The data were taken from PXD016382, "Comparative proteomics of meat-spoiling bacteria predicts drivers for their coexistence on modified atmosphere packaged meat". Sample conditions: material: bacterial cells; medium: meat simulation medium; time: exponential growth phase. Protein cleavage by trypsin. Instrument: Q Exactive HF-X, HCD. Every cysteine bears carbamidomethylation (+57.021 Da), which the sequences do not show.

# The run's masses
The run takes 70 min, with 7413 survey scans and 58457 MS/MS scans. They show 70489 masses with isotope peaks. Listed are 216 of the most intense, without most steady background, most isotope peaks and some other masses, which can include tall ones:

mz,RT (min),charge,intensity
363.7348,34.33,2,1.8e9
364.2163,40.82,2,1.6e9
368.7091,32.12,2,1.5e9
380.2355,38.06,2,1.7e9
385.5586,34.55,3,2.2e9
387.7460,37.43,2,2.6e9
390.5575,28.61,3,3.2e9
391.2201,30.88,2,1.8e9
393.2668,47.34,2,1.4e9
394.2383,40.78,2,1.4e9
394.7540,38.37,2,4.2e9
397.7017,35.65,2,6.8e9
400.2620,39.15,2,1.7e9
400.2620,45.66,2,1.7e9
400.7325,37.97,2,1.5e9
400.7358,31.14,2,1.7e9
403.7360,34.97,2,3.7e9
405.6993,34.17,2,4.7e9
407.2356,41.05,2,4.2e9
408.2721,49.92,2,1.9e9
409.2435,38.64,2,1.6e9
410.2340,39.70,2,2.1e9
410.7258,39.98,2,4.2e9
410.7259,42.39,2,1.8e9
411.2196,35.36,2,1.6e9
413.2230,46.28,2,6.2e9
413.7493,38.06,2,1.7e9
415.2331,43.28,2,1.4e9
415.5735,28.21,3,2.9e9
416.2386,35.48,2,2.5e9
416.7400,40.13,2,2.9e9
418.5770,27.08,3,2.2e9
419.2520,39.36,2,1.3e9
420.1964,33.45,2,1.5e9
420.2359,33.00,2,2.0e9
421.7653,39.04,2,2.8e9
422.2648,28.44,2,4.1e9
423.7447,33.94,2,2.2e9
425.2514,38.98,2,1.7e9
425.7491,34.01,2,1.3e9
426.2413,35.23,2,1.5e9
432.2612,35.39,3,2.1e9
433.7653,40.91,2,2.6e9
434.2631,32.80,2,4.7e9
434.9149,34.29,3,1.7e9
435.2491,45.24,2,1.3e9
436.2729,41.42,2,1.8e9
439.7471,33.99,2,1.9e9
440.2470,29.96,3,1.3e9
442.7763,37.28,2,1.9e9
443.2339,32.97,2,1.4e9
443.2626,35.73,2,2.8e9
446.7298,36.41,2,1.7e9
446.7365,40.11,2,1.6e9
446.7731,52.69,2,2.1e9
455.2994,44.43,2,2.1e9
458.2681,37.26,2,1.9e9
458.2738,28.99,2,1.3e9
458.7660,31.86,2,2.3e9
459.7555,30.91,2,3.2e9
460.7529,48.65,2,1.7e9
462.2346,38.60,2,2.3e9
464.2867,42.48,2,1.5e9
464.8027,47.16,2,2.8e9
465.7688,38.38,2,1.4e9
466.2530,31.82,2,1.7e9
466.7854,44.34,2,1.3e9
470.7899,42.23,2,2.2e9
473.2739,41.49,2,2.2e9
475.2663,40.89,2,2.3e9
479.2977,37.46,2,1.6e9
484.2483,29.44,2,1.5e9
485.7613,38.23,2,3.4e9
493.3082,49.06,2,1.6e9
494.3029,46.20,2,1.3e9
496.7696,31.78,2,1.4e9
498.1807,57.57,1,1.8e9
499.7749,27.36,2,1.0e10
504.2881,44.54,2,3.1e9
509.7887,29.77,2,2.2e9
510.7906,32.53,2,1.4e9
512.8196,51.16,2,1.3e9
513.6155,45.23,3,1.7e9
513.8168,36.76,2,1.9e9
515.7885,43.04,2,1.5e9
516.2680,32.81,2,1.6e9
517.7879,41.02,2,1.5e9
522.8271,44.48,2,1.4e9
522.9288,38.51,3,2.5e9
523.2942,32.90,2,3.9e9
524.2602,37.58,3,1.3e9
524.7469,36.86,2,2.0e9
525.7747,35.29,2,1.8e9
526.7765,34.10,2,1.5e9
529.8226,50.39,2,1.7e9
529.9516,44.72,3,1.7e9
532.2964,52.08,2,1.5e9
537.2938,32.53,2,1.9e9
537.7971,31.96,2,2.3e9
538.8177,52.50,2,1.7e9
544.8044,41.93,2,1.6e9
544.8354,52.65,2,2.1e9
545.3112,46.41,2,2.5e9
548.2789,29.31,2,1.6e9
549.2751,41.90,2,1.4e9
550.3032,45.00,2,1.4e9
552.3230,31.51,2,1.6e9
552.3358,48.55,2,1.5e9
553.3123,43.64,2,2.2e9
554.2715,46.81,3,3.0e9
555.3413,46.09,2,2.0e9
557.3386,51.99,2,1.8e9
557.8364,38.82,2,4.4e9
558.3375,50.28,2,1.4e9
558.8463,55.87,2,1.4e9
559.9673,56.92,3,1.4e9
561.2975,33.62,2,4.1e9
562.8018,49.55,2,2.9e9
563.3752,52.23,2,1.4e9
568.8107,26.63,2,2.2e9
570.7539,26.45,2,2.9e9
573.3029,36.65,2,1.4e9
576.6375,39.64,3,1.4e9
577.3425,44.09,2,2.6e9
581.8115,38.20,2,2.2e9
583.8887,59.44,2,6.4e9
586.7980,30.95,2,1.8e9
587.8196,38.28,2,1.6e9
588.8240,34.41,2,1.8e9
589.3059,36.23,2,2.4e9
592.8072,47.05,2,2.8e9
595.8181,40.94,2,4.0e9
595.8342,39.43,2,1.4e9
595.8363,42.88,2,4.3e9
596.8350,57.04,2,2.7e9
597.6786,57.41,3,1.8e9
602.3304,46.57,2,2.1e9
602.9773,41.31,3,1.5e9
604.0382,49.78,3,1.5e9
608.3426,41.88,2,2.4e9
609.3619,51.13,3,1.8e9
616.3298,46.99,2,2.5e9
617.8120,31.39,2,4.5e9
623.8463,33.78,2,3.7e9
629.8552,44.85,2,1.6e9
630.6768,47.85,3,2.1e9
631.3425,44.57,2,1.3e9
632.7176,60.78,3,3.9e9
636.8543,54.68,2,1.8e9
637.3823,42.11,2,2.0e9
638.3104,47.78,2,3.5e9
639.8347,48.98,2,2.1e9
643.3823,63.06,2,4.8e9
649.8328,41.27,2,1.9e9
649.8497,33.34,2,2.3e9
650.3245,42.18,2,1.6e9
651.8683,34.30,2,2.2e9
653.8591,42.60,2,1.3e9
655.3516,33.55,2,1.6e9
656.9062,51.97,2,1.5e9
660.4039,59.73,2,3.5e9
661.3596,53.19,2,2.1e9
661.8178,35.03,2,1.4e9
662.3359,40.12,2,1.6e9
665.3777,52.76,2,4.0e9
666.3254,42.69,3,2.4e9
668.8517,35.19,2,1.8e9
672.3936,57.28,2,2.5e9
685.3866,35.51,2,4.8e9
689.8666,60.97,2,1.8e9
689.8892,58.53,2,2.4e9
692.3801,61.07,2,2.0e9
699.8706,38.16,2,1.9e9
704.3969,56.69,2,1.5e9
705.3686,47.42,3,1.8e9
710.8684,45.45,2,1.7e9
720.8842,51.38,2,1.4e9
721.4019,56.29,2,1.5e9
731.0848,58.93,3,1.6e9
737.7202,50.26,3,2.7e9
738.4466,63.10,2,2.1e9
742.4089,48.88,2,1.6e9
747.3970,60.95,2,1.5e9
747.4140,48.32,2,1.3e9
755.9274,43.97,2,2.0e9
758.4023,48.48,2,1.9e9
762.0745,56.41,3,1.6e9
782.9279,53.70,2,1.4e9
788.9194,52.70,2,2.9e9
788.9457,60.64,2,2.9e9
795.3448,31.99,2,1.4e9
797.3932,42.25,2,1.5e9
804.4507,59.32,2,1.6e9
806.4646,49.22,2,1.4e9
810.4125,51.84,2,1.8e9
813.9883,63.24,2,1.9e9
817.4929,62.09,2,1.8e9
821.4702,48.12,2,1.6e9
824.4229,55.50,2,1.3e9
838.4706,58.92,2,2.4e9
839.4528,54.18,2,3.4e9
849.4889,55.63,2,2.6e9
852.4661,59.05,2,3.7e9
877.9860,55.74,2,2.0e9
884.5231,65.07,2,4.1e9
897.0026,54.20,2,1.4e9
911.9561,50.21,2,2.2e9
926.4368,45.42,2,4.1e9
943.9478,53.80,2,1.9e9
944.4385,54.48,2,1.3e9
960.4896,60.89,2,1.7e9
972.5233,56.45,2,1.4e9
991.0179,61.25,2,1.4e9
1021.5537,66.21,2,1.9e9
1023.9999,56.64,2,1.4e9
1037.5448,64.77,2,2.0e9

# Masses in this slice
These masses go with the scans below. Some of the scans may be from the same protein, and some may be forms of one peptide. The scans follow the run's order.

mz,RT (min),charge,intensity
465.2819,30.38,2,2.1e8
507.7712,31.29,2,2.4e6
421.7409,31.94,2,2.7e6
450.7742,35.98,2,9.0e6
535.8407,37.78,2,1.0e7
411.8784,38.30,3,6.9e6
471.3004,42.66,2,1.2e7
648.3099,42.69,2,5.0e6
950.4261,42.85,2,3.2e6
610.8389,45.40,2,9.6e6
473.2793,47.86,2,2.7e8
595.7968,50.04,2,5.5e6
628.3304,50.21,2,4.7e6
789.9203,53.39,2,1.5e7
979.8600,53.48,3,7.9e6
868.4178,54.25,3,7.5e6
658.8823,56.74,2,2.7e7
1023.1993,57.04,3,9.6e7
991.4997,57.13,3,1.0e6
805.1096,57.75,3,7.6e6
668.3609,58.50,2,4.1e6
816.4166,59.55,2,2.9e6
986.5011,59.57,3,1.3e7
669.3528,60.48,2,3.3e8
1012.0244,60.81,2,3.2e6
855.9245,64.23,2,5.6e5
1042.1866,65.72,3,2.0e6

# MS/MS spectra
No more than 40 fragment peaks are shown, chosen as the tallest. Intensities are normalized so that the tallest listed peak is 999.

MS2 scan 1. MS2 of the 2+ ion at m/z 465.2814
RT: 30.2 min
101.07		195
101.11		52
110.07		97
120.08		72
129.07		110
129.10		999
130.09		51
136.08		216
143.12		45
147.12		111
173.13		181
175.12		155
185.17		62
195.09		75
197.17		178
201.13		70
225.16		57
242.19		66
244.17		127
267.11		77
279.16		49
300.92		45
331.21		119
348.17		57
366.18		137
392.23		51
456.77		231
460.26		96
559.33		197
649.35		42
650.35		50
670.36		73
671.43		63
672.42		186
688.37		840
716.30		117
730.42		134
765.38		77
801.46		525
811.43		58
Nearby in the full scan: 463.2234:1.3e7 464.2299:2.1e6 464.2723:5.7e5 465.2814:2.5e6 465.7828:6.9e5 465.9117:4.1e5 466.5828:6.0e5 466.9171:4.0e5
Annotation:
- y_1+, 175.12
- y_3+, 331.21
- y_4+, 460.26
- y_5+, 559.33
- y_6+, 688.37
- y_7+, 801.46
- b_2+, 242.19
- y_6-H2O+, 670.36
- y_7-H2O++, 392.23
- b_2-NH3+, 225.16
- a_1+, 101.11
- p-NH3++, 456.77
Best candidate: KIEVEGVR (confidence 0.99)
Source protein: Translation initiation factor IF-2 (infB, A0A1D2K5S3)

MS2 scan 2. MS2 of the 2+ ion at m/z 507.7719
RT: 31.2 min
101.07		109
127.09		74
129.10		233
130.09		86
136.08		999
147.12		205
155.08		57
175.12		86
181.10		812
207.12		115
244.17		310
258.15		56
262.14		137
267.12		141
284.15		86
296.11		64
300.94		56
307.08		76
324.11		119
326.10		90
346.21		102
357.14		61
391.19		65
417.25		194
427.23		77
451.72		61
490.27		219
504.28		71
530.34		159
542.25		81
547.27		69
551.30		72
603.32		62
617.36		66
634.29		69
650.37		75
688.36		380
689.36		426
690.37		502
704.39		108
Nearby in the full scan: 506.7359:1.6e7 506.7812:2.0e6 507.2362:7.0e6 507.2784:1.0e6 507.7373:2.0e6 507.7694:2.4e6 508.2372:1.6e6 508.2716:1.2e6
Annotation:
- y_1+, 147.12
- y_3+, 346.21
- y_4+, 417.25
- y_5+, 530.34
- b_4+, 357.14
- y_1-H2O+, 129.10
- y_1-NH3+, 130.09
- y_2-NH3+, 258.15
- immonium Q, 101.07
Best candidate: [Gln->pyro-Glu]-QSASQIAAQK (confidence 0.90)
Source protein: Translation initiation factor IF-2 (infB, A0A1D2K5S3)

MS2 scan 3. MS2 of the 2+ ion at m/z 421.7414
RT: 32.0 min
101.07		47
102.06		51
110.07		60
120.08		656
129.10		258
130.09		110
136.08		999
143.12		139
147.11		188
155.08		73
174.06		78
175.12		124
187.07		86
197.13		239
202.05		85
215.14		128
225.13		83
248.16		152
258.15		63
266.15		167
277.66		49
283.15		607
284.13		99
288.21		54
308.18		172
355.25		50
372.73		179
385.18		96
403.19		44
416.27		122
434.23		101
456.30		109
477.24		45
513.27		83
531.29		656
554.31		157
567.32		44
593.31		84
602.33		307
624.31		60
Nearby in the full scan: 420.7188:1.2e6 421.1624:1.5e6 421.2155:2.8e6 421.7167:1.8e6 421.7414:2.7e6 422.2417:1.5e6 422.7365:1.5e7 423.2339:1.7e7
Annotation: -
Best candidate: no peptide assigned

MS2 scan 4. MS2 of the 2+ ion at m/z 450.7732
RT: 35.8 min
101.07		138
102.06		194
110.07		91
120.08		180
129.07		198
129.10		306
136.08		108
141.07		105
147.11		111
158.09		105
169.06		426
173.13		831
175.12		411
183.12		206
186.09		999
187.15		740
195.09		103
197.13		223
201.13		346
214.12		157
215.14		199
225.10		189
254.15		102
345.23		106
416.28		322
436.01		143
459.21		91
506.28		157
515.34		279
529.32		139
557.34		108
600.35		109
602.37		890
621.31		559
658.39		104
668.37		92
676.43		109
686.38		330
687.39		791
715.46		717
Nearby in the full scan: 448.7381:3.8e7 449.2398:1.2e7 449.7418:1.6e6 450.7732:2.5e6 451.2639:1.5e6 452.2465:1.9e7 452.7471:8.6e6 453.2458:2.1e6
Annotation:
- y_1+, 175.12
- y_3+, 345.23
- y_5+, 515.34
- y_6+, 602.37
- y_7+, 715.46
- b_2+, 186.09
- b_2-NH3+, 169.06
- a_2+, 158.09
- immonium Q, 101.07
Best candidate: GQLSVAVAR (confidence 0.99)
Source protein: RNA polymerase subunit sigma-70 (deoR, A0A1D2LIC1)

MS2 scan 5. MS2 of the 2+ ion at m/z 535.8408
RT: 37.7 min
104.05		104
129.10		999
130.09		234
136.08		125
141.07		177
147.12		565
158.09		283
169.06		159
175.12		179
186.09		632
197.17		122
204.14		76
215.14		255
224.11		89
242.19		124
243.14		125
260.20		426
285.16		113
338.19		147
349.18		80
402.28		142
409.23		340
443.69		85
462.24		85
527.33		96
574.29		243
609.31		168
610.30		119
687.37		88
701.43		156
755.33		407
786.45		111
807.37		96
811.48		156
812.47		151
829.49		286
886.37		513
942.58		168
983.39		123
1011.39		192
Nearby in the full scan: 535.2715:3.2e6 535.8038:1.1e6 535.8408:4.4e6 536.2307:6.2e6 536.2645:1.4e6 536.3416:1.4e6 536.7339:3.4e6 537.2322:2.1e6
Annotation:
- y_1+, 147.12
- y_2+, 260.20
- y_4+, 402.28
- y_7+, 701.43
- y_8+, 829.49
- y_9+, 942.58
- b_2+, 242.19
- b_8+, 811.48
- y_1-H2O+, 129.10
- y_1-NH3+, 130.09
- y_8-NH3+, 812.47
- p-NH3++, 527.33
Best candidate: KIQAIDAALK (confidence 0.99)
Source protein: RNA polymerase subunit sigma-70 (deoR, A0A1D2LIC1)

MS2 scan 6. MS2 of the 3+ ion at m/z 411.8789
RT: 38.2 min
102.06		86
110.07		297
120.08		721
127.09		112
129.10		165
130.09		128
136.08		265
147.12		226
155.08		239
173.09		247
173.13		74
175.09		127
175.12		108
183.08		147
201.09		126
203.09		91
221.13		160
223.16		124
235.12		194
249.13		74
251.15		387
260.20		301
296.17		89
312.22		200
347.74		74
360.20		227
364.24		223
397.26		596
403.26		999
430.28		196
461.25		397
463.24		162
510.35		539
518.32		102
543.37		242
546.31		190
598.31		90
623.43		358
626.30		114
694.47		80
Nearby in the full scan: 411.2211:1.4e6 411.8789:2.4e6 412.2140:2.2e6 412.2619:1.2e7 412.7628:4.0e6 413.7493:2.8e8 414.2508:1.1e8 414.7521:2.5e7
Annotation: -
Best candidate: unassigned

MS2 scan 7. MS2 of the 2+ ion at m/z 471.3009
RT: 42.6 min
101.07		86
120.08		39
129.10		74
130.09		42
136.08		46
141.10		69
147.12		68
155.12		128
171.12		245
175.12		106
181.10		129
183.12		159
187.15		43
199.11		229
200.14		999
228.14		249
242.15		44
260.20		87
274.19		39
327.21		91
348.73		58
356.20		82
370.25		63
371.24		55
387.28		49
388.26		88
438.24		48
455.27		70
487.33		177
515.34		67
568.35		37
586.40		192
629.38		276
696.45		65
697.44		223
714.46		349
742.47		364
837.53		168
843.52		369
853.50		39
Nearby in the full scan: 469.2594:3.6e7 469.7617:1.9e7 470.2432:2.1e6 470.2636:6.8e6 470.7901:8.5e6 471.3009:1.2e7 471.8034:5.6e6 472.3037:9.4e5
Annotation:
- y_1+, 147.12
- y_2+, 260.20
- y_3+, 388.26
- y_4+, 487.33
- y_5+, 586.40
- y_6+, 714.46
- b_2+, 228.14
- b_3+, 356.20
- b_4+, 455.27
- y_1-H2O+, 129.10
- y_1-NH3+, 130.09
- y_3-H2O+, 370.25
- y_3-NH3+, 371.24
- y_6-NH3+, 697.44
- b_4-NH3+, 438.24
- a_2+, 200.14
- int(IQ), 242.15
- int(QVV), 327.21
- immonium Q, 101.07
Best candidate: NIQVVQLK (confidence 0.95)
Source protein: RNA polymerase subunit sigma-70 (deoR, A0A1D2LIC1)

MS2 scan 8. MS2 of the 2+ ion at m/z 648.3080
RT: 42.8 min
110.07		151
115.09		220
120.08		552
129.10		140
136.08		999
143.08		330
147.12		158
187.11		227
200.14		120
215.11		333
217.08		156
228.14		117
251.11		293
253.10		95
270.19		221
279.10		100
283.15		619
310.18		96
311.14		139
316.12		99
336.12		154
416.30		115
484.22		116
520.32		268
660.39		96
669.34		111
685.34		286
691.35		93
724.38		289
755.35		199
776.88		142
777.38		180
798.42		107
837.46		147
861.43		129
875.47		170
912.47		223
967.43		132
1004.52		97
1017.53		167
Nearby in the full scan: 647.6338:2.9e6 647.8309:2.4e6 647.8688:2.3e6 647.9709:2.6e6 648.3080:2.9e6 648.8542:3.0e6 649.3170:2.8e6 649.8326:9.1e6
Annotation:
- y_1+, 147.12
- y_7+, 861.43
- y_9+, 1017.53
- b_2+, 279.10
- b_3+, 336.12
- y_1-H2O+, 129.10
- a_2+, 251.11
- immonium Y, 136.08
Best candidate: DYGVEVEEEVK (confidence 0.90)
Source protein: Translation initiation factor IF-2 (infB, A0A1D2K5S3)

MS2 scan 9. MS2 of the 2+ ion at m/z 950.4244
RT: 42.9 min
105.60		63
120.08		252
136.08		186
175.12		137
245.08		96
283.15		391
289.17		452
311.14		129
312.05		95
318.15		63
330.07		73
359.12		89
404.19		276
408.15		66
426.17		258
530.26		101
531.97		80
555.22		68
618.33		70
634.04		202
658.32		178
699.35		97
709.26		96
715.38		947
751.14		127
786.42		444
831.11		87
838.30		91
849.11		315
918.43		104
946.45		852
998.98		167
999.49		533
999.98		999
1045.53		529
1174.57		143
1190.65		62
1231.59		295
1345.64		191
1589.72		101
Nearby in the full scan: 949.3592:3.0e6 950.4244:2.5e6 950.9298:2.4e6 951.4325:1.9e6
Annotation:
- y_1+, 175.12
- y_2+, 289.17
- y_3+, 404.19
- y_5+, 618.33
- y_6+, 715.38
- y_7+, 786.42
- y_8+, 946.45
- y_9+, 1045.53
- y_10+, 1174.57
- y_11+, 1231.59
- y_12+, 1345.64
- y_14+, 1589.72
- b_2+, 311.14
- b_3+, 426.17
- b_4+, 555.22
- b_6-NH3+, 709.26
- b_7-NH3+, 838.30
- a_2+, 283.15
- int(DE), 245.08
- int(DEN), 359.12
- int(YDE), 408.15
- immonium F, 120.08
- immonium Y, 136.08
Best candidate: FYDENGEVCAPTIDNR (confidence 0.99)
Source protein: RNA polymerase subunit sigma-70 (deoR, A0A1D2LIC1)

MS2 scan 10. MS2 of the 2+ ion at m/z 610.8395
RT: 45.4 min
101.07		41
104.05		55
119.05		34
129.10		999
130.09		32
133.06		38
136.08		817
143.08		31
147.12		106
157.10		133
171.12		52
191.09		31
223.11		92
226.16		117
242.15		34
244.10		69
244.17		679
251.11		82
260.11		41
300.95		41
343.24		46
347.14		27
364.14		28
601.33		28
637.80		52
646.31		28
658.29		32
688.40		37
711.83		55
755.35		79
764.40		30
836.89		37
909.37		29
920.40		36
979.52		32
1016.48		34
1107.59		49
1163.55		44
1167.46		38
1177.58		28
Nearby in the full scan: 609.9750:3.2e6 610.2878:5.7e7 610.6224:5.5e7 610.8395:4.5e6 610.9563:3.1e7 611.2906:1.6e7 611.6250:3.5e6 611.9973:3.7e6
Annotation:
- y_1+, 147.12
- y_6+, 688.40
- y_8+, 979.52
- y_10+, 1107.59
- b_2+, 171.12
- b_3+, 242.15
- y_1-H2O+, 129.10
- y_1-NH3+, 130.09
- immonium Q, 101.07
- immonium Y, 136.08
Best candidate: IGAYQLELEGK (confidence 0.70); something else (confidence 0.30)
Source protein: Translation initiation factor IF-2 (infB, A0A1D2K5S3), if the peptide is right

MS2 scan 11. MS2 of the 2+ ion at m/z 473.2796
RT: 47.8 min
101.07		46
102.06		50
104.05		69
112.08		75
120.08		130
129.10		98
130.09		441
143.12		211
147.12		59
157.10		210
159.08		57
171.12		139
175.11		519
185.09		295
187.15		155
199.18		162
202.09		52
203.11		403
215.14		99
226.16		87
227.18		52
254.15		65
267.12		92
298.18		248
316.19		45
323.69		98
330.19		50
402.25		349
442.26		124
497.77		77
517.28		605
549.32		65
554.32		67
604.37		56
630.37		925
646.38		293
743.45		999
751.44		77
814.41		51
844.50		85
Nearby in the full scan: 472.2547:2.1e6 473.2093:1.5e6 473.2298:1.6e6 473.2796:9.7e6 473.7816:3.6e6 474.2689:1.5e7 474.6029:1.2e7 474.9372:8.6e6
Annotation:
- y_3+, 402.25
- y_4+, 517.28
- y_5+, 630.37
- y_6+, 743.45
- y_7+, 844.50
- b_2+, 203.11
- b_3+, 316.19
- b_2-H2O+, 185.09
- b_3-H2O+, 298.18
- a_2+, 175.11
- int(TL-CO), 187.15
- int(LL-CO), 199.18
- int(TL), 215.14
- int(LL), 227.18
Best candidate: TTLLDNLR (confidence 0.99)
Source protein: Translation initiation factor IF-2 (infB, A0A1D2K5S3)

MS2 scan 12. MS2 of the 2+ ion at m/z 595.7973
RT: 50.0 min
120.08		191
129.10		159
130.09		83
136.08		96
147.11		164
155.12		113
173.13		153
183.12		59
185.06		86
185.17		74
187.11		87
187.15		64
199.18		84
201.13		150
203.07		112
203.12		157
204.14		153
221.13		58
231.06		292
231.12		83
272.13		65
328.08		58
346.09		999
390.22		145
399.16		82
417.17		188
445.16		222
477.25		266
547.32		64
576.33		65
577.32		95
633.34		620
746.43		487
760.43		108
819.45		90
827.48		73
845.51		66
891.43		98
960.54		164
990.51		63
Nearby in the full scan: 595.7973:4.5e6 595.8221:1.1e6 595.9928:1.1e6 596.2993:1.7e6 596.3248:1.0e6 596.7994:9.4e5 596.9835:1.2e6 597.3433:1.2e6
Annotation:
- y_1+, 147.11
- y_2+, 204.14
- y_3+, 390.22
- y_4+, 477.25
- y_5+, 576.33
- y_6+, 633.34
- y_7+, 746.43
- b_2+, 231.06
- b_3+, 346.09
- b_4+, 445.16
- y_1-H2O+, 129.10
- y_1-NH3+, 130.09
- y_2-NH3+, 187.11
- b_3-H2O+, 328.08
- a_2+, 203.07
- a_4+, 417.17
Best candidate: DDDVIGVSWGK (confidence 0.99)
Source protein: RNA polymerase subunit sigma-70 (deoR, A0A1D2LIC1)

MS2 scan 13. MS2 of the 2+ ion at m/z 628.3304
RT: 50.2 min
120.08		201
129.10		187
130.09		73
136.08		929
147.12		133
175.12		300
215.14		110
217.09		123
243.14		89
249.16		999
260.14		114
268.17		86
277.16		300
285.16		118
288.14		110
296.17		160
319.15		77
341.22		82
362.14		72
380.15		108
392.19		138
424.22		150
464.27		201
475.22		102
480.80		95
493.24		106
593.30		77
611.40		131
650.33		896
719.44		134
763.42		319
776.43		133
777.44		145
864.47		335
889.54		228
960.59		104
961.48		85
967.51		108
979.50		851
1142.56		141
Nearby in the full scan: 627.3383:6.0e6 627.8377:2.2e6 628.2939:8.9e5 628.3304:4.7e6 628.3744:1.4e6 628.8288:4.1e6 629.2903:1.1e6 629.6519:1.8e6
Annotation:
- y_1+, 175.12
- y_4+, 464.27
- y_6+, 650.33
- y_7+, 763.42
- y_8+, 864.47
- y_9+, 979.50
- y_10+, 1142.56
- b_2+, 277.16
- b_3+, 392.19
- b_4+, 493.24
- y_8-NH3++, 424.22
- y_9-H2O+, 961.48
- b_4-H2O+, 475.22
- a_2+, 249.16
- int(TL), 215.14
- int(DT), 217.09
- int(YDT-H2O), 362.14
- int(YDT), 380.15
- immonium F, 120.08
- immonium Y, 136.08
Best candidate: LYDTLGEFAAR (confidence 0.99)
Source protein: RNA polymerase subunit sigma-70 (deoR, A0A1D2LIC1)

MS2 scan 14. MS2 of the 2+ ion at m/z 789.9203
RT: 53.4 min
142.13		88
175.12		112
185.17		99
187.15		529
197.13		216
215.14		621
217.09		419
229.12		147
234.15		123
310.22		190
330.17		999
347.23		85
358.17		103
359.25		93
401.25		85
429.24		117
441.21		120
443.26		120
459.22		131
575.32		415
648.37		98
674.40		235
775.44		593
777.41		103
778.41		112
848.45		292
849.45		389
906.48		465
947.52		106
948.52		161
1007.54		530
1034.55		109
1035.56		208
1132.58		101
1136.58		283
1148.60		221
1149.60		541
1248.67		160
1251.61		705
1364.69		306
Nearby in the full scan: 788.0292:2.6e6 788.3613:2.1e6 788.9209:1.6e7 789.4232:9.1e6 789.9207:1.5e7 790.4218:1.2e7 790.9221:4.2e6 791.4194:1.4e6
Annotation:
- y_1+, 175.12
- y_3+, 359.25
- y_5+, 575.32
- y_6+, 674.40
- y_7+, 775.44
- y_8+, 906.48
- y_9+, 1007.54
- y_10+, 1136.58
- y_11+, 1251.61
- y_12+, 1364.69
- b_2+, 215.14
- b_4+, 443.26
- b_2-H2O+, 197.13
- b_3-H2O+, 310.22
- a_2+, 187.15
- int(ID), 229.12
- int(IDE), 358.17
- int(TIDE), 459.22
Best candidate: ITIDETMTVSELAR (confidence 0.99)
Source protein: Translation initiation factor IF-2 (infB, A0A1D2K5S3)
Another precursor seems to contribute: TDLVNSVAEATELSK/2 at m/z 788.92, with b_2+ 217.09, y_2+ 234.15, b_3+ 330.17, y_3+ 347.23, b_4+ 429.24, y_6+ 648.37, y_7+ 777.41, y_8+ 848.45, y_9+ 947.52, y_10+ 1034.55, y_11+ 1148.60

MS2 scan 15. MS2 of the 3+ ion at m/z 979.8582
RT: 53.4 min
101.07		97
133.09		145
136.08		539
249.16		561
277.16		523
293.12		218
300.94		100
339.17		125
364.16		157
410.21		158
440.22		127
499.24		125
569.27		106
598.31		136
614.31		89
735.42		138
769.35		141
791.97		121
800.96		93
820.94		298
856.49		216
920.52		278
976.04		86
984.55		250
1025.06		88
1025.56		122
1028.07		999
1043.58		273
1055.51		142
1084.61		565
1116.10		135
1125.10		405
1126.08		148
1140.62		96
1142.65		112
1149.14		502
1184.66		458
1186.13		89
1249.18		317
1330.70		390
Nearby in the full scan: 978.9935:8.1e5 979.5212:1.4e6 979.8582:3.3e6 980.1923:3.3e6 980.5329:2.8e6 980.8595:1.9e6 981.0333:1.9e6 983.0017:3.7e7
Annotation:
- y_13++, 735.42
- y_14++, 791.97
- y_15++, 856.49
- y_16++, 920.52
- y_17++, 984.55
- y_18++, 1028.07
- y_19++, 1084.61
- y_20++, 1149.14
- y_21++, 1184.66
- y_22++, 1249.18
- y_23++, 1330.70
- b_2+, 277.16
- b_3+, 440.22
- b_4+, 569.27
- b_6+, 769.35
- y_17-NH3++, 976.04
- y_20-NH3++, 1140.62
- a_2+, 249.16
- int(YE), 293.12
- int(YEA), 364.16
- immonium Q, 101.07
- immonium Y, 136.08
Best candidate: LYYEAELSQQEIANQLQISRPTVSR at M+1 (confidence 0.90)
Source protein: RNA polymerase subunit sigma-70 (deoR, A0A1D2LIC1)

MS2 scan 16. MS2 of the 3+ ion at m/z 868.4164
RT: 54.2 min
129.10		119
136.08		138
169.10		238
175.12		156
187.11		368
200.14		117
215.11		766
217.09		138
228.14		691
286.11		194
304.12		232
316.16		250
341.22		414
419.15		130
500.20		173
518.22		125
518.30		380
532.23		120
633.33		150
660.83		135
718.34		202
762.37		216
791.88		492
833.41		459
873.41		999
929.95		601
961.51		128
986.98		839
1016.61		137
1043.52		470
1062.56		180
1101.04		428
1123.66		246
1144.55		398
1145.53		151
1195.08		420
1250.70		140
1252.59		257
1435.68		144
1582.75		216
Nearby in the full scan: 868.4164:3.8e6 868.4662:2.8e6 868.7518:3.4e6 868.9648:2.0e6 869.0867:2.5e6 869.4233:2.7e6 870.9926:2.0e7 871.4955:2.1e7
Annotation:
- y_1+, 175.12
- y_4+, 518.30
- y_5+, 633.33
- y_6+, 762.37
- y_7+, 833.41
- y_8+, 961.51
- y_9+, 1062.56
- y_11++, 660.83
- y_12+, 1435.68
- y_12++, 718.34
- y_13+, 1582.75
- y_13++, 791.88
- y_14++, 873.41
- y_15++, 929.95
- y_16++, 986.98
- y_17++, 1043.52
- y_18++, 1101.04
- y_19++, 1144.55
- y_20++, 1195.08
- y_21++, 1252.59
- b_2+, 215.11
- b_3+, 316.16
- b_5+, 518.22
- b_5-H2O+, 500.20
- a_2+, 187.11
- int(KA), 200.14
- int(DT), 217.09
- int(LN), 228.14
- int(DTS-H2O), 286.11
- int(DTS), 304.12
- int(LNL), 341.22
- int(DTSD), 419.15
- immonium Y, 136.08
Best candidate: VDTSDLNLYFDEETKAEDLTER (confidence 0.99)
Source protein: Translation initiation factor IF-2 (infB, A0A1D2K5S3)

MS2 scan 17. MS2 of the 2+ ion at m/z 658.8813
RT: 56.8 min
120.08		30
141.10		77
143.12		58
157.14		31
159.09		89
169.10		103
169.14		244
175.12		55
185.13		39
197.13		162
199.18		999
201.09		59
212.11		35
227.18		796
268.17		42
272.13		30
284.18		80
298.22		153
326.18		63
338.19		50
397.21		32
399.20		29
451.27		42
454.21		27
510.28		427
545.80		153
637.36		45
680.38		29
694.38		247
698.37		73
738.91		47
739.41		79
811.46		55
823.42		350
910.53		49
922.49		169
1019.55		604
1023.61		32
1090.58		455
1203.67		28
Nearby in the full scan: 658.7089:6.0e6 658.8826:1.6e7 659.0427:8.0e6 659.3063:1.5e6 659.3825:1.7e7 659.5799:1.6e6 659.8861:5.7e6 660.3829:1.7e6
Annotation:
- y_1+, 175.12
- y_2+, 338.19
- y_3+, 451.27
- y_4+, 637.36
- y_5+, 694.38
- y_6+, 823.42
- y_7+, 922.49
- y_8+, 1019.55
- y_8++, 510.28
- y_9+, 1090.58
- y_9++, 545.80
- y_10+, 1203.67
- b_2+, 227.18
- b_3+, 298.22
- a_2+, 199.18
- int(AP-CO), 141.10
- int(IA-CO), 157.14
- int(AP), 169.10
- int(PV-CO), 169.14
- int(IA), 185.13
- int(PV), 197.13
- int(APV), 268.17
- int(APVE), 397.21
- immonium W, 159.09
Best candidate: IIAPVEGWIYR (confidence 0.99)
Source protein: Potassium-transporting ATPase potassium-binding subunit (kdpA, A0A2X0S3T1)

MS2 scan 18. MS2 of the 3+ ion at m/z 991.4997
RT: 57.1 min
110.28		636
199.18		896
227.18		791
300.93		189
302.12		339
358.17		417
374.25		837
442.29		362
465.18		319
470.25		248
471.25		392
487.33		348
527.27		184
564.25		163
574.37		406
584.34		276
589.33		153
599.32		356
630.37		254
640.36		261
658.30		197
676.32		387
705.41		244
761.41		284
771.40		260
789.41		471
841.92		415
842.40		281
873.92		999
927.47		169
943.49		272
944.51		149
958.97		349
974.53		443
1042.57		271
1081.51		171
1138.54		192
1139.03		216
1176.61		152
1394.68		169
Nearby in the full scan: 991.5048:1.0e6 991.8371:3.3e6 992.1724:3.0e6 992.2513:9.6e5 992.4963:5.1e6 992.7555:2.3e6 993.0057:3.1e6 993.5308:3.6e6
Annotation:
- y_5+, 589.33
- y_15++, 873.92
- y_17++, 958.97
- y_19++, 1081.51
- y_20++, 1138.54
- b_2+, 227.18
- b_5+, 584.34
- y_15-CH4SO++, 841.92
- a_2+, 199.18
- int(IDE), 358.17
- int(IIDE), 471.25
Best candidate: LIIDELNNMGIPVTNHM[Oxidation]SM[Oxidation]LDDEVVK (confidence 0.90)
Source protein: Translation initiation factor IF-2 (infB, A0A1D2K5S3)

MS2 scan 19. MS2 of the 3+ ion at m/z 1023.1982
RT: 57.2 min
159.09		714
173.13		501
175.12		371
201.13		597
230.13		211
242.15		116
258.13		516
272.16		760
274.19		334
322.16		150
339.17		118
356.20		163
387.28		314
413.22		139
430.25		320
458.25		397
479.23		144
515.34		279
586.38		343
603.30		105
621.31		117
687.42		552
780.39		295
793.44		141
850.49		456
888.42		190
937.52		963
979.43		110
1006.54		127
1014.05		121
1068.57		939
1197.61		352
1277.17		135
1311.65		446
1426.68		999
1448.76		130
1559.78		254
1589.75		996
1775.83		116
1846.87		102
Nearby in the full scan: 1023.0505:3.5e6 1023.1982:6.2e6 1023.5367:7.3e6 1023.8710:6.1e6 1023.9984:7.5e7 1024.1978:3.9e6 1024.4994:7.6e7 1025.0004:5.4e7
Annotation:
- y_14+, 1559.78
- y_14++, 780.39
- y_24++, 1277.17
Best candidate: TAGPSTPVEITGLNAVPQAGDHFVVFADEK (confidence 0.60); something else (confidence 0.40)
Source protein: Translation initiation factor IF-2 (infB, A0A1D2K5S3), if the peptide is right

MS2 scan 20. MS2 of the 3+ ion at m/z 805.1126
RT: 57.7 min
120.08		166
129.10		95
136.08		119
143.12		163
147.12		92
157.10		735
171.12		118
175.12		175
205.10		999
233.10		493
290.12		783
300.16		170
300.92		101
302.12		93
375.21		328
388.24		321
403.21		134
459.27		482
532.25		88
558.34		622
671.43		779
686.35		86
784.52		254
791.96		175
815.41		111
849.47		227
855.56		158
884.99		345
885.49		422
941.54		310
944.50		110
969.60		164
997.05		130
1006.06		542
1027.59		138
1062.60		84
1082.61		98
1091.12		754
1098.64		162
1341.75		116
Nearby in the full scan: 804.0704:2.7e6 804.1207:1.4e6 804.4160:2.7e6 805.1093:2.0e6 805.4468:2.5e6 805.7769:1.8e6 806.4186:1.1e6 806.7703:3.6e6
Annotation:
- y_1+, 175.12
- y_4+, 388.24
- y_5+, 459.27
- y_6+, 558.34
- y_7+, 671.43
- y_8+, 784.52
- y_9+, 855.56
- y_10+, 969.60
- y_11+, 1098.64
- y_15++, 791.96
- y_16++, 849.47
- y_17++, 884.99
- y_18++, 941.54
- y_19++, 1006.06
- y_20++, 1062.60
- y_21++, 1091.12
- b_2+, 233.10
- b_3+, 290.12
- b_4+, 403.21
- b_5+, 532.25
- b_15++, 815.41
- y_19-H2O++, 997.05
- y_21-NH3++, 1082.61
- a_2+, 205.10
- a_4+, 375.21
- int(GV-CO), 129.10
- int(GI-CO), 143.12
- int(GV), 157.10
- int(GI), 171.12
- int(GIE), 300.16
- y_17++ M+1, 885.49
Best candidate: TMGIELADLQDKENAILVAGGVR (confidence 0.99)
Source protein: RNA polymerase subunit sigma-70 (deoR, A0A1D2LIC1)

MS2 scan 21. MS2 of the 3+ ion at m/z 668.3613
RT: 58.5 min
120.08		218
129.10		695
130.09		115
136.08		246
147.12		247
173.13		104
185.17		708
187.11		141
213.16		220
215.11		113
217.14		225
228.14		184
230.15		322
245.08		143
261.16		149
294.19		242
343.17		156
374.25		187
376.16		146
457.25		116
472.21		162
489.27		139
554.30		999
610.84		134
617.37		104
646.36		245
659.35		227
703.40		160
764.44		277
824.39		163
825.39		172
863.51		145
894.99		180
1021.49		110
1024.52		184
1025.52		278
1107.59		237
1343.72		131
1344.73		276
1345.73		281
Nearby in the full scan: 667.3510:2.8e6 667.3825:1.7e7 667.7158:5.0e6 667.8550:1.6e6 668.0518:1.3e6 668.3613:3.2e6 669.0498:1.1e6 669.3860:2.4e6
Annotation: -
Best candidate: not identified

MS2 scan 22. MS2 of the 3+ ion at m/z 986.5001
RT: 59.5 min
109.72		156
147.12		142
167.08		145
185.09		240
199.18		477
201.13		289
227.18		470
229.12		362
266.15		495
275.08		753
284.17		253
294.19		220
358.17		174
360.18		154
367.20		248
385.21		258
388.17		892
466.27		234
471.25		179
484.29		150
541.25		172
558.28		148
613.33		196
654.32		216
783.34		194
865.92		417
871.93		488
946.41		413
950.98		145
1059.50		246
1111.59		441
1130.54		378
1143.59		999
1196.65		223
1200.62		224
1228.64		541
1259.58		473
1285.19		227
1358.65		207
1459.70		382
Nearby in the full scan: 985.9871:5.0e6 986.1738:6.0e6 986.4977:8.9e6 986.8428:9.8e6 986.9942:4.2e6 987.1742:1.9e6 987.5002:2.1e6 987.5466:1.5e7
Annotation:
- y_1+, 147.12
- y_15++, 865.92
- y_17++, 950.98
- y_20++, 1130.54
- b_2+, 227.18
- a_2+, 199.18
Best candidate: LIIDELNNMGIPVTNHMSM[Oxidation]LDDEVVK at M+1 (confidence 0.30); LIIDELNNMGIPVTNHM[Oxidation]SMLDDEVVK at M+1 (confidence 0.30); something else (confidence 0.40)
Source protein: Translation initiation factor IF-2 (infB, A0A1D2K5S3), if the peptide is right

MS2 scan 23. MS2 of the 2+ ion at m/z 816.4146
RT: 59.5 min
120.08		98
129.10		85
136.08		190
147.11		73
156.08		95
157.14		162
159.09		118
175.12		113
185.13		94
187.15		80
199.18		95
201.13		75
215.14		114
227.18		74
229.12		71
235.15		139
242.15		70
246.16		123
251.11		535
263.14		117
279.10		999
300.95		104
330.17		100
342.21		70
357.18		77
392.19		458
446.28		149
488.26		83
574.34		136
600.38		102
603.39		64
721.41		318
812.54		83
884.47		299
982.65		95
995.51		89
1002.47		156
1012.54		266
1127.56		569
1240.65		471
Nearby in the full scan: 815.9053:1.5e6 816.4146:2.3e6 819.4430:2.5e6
Annotation:
- y_1+, 175.12
- y_2+, 246.16
- y_4+, 446.28
- y_5+, 574.34
- y_6+, 721.41
- y_7+, 884.47
- y_8+, 1012.54
- y_9+, 1127.56
- y_10+, 1240.65
- b_2+, 279.10
- b_3+, 392.19
- y_8-NH3+, 995.51
- a_2+, 251.11
- int(IL-CO), 199.18
- int(TV), 201.13
- int(IL), 227.18
- int(LD), 229.12
- int(ILD), 342.21
- int(LDQ), 357.18
- immonium F, 120.08
- immonium Y, 136.08
Best candidate: DYILDQYFQTVAR (confidence 0.90)
Source protein: Putative DNA polymerase III subunit epsilon (BTBSAS_20074, A0A2X0QHY3)

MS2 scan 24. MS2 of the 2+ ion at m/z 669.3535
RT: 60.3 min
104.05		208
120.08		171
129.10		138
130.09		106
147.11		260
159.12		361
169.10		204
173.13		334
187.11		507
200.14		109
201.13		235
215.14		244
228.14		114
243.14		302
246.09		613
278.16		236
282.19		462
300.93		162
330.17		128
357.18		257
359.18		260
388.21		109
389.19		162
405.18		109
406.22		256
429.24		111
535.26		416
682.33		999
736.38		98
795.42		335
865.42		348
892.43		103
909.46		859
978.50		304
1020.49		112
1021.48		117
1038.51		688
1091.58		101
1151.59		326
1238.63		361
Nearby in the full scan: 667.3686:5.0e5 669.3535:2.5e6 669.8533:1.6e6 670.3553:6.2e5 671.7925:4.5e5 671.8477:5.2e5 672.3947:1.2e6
Annotation:
- y_1+, 147.11
- y_2+, 278.16
- y_3+, 406.22
- y_4+, 535.26
- y_5+, 682.33
- y_6+, 795.42
- y_7+, 909.46
- y_8+, 1038.51
- y_9+, 1151.59
- y_10+, 1238.63
- b_2+, 187.11
- b_4+, 429.24
- y_1-H2O+, 129.10
- y_1-NH3+, 130.09
- y_3-H2O+, 388.21
- y_3-NH3+, 389.19
- y_7-NH3+, 892.43
- y_8-H2O+, 1020.49
- y_8-NH3+, 1021.48
- b_2-H2O+, 169.10
- b_3-H2O+, 282.19
- a_2+, 159.12
- int(SL-CO), 173.13
- int(NL-CO), 200.14
- int(SL), 201.13
- int(LE-CO), 215.14
- int(NL), 228.14
- int(LE), 243.14
- int(SLE), 330.17
- int(LEN), 357.18
- int(FEQ), 405.18
- immonium M, 104.05
- immonium F, 120.08
Best candidate: VSLENLFEQMK (confidence 0.99)
Source protein: Translation initiation factor IF-2 (infB, A0A1D2K5S3)

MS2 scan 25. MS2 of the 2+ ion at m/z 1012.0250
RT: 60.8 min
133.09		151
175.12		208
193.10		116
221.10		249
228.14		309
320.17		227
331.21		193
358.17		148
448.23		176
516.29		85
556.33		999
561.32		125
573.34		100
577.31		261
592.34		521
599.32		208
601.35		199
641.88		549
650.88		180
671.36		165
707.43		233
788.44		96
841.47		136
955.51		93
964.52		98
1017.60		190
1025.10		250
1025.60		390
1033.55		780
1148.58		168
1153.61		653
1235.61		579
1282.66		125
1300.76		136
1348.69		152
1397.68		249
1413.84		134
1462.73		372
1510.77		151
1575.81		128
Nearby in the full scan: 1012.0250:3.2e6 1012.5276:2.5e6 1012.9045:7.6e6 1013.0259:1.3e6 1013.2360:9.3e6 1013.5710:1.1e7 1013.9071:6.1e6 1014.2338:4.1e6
Annotation:
- y_1+, 175.12
- y_3+, 331.21
- y_5+, 573.34
- y_9+, 1033.55
- y_10+, 1148.58
- y_11+, 1235.61
- y_12+, 1348.69
- y_13+, 1462.73
- y_14+, 1575.81
- b_2+, 221.10
- b_3+, 320.17
- b_4+, 448.23
- b_5+, 561.32
- b_7+, 788.44
- a_2+, 193.10
- int(DIE), 358.17
Best candidate: GYVQINISDPFTDIEGVR (confidence 0.99)
Source protein: RNA polymerase subunit sigma-70 (deoR, A0A1D2LIC1)

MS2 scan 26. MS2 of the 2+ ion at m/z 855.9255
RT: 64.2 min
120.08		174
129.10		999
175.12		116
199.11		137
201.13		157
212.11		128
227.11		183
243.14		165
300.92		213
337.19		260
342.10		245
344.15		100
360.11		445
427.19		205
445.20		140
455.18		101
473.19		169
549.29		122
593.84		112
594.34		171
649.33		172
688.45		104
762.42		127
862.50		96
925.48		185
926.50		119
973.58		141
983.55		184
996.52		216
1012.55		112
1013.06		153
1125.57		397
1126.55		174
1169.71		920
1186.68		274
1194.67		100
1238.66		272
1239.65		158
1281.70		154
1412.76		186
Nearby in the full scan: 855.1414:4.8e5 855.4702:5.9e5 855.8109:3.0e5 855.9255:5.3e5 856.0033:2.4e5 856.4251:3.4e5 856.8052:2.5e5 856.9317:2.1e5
Annotation:
- y_5+, 649.33
- y_6+, 762.42
- y_7+, 925.48
- y_8+, 996.52
- y_9+, 1125.57
- y_10+, 1238.66
- b_3+, 360.11
- b_4+, 473.19
- y_1-H2O+, 129.10
- b_3-H2O+, 342.10
- b_4-H2O+, 455.18
- a_4+, 445.20
- int(DDI), 344.15
Best candidate: EDDIIEAYIMEEIK (confidence 0.90)
Source protein: Translation initiation factor IF-2 (infB, A0A1D2K5S3)

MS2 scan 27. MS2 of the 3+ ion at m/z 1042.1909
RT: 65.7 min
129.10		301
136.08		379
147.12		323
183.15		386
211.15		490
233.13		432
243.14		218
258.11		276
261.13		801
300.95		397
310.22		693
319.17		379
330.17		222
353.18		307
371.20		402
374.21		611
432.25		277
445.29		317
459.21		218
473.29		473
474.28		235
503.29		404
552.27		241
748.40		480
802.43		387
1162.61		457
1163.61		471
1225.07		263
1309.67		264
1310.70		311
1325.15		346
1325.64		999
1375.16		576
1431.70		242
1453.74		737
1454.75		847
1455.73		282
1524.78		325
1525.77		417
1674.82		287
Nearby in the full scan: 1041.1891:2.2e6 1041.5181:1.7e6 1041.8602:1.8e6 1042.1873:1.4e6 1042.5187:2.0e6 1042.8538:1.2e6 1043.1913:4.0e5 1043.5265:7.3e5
Annotation:
- y_1+, 147.12
- y_4+, 552.27
- y_1-H2O+, 129.10
- immonium Y, 136.08
Best candidate: LHNIIYNAIDEIESAM[Oxidation]TGM[Oxidation]LDPVFEEK (confidence 0.60); something else (confidence 0.40)
Source protein: Translation initiation factor IF-2 (infB, A0A1D2K5S3), if the peptide is right

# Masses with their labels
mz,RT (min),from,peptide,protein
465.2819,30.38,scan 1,KIEVEGVR,infB
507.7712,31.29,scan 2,[Gln->pyro-Glu]-QSASQIAAQK,infB
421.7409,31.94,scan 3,not assigned,-
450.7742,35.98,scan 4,GQLSVAVAR,deoR
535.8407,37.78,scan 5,KIQAIDAALK,deoR
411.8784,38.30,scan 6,not assigned,-
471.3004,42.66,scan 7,NIQVVQLK,deoR
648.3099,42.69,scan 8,DYGVEVEEEVK,infB
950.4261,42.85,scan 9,FYDENGEVCAPTIDNR,deoR
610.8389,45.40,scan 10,IGAYQLELEGK (uncertain),"infB, if the peptide is right"
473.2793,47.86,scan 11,TTLLDNLR,infB
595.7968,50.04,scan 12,DDDVIGVSWGK,deoR
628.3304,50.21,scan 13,LYDTLGEFAAR,deoR
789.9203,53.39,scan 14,ITIDETMTVSELAR,infB
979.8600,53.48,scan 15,LYYEAELSQQEIANQLQISRPTVSR at M+1,deoR
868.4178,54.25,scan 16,VDTSDLNLYFDEETKAEDLTER,infB
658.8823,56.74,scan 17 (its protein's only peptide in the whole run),IIAPVEGWIYR,kdpA (rests on one peptide)
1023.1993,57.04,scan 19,TAGPSTPVEITGLNAVPQAGDHFVVFADEK (uncertain),"infB, if the peptide is right"
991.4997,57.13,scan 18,LIIDELNNMGIPVTNHM[Oxidation]SM[Oxidation]LDDEVVK,infB
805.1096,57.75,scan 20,TMGIELADLQDKENAILVAGGVR,deoR
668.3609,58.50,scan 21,not assigned,-
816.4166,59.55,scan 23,DYILDQYFQTVAR,Putative DNA polymerase III subunit epsilon (A0A2X0QHY3)
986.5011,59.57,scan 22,LIIDELNNMGIPVTNHMSM[Oxidation]LDDEVVK at M+1 (only a guess),"infB, if the peptide is right"
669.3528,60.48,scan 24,VSLENLFEQMK,infB
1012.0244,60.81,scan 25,GYVQINISDPFTDIEGVR,deoR
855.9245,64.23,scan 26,EDDIIEAYIMEEIK,infB
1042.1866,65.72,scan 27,LHNIIYNAIDEIESAM[Oxidation]TGM[Oxidation]LDPVFEEK (uncertain),"infB, if the peptide is right"

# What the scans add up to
- Scans 1, 2, 8, 11, 14, 16, 18, 24 and 26: 9 peptides of Translation initiation factor IF-2 (infB, A0A1D2K5S3). These scans cover residues 19-44, 174-183, 194-207, 244-276, 291-298, 558-568, 596-603 and 759-772 of its 777 residues. Scans 10, 19, 22 and 27 may belong here too.
- Scans 4, 5, 7, 9, 12, 13, 15, 20 and 25: 9 peptides of RNA polymerase subunit sigma-70 (deoR, A0A1D2LIC1). These scans cover residues 6-39, 48-65, 90-100, 108-118, 134-141 and 244-292 of its 314 residues.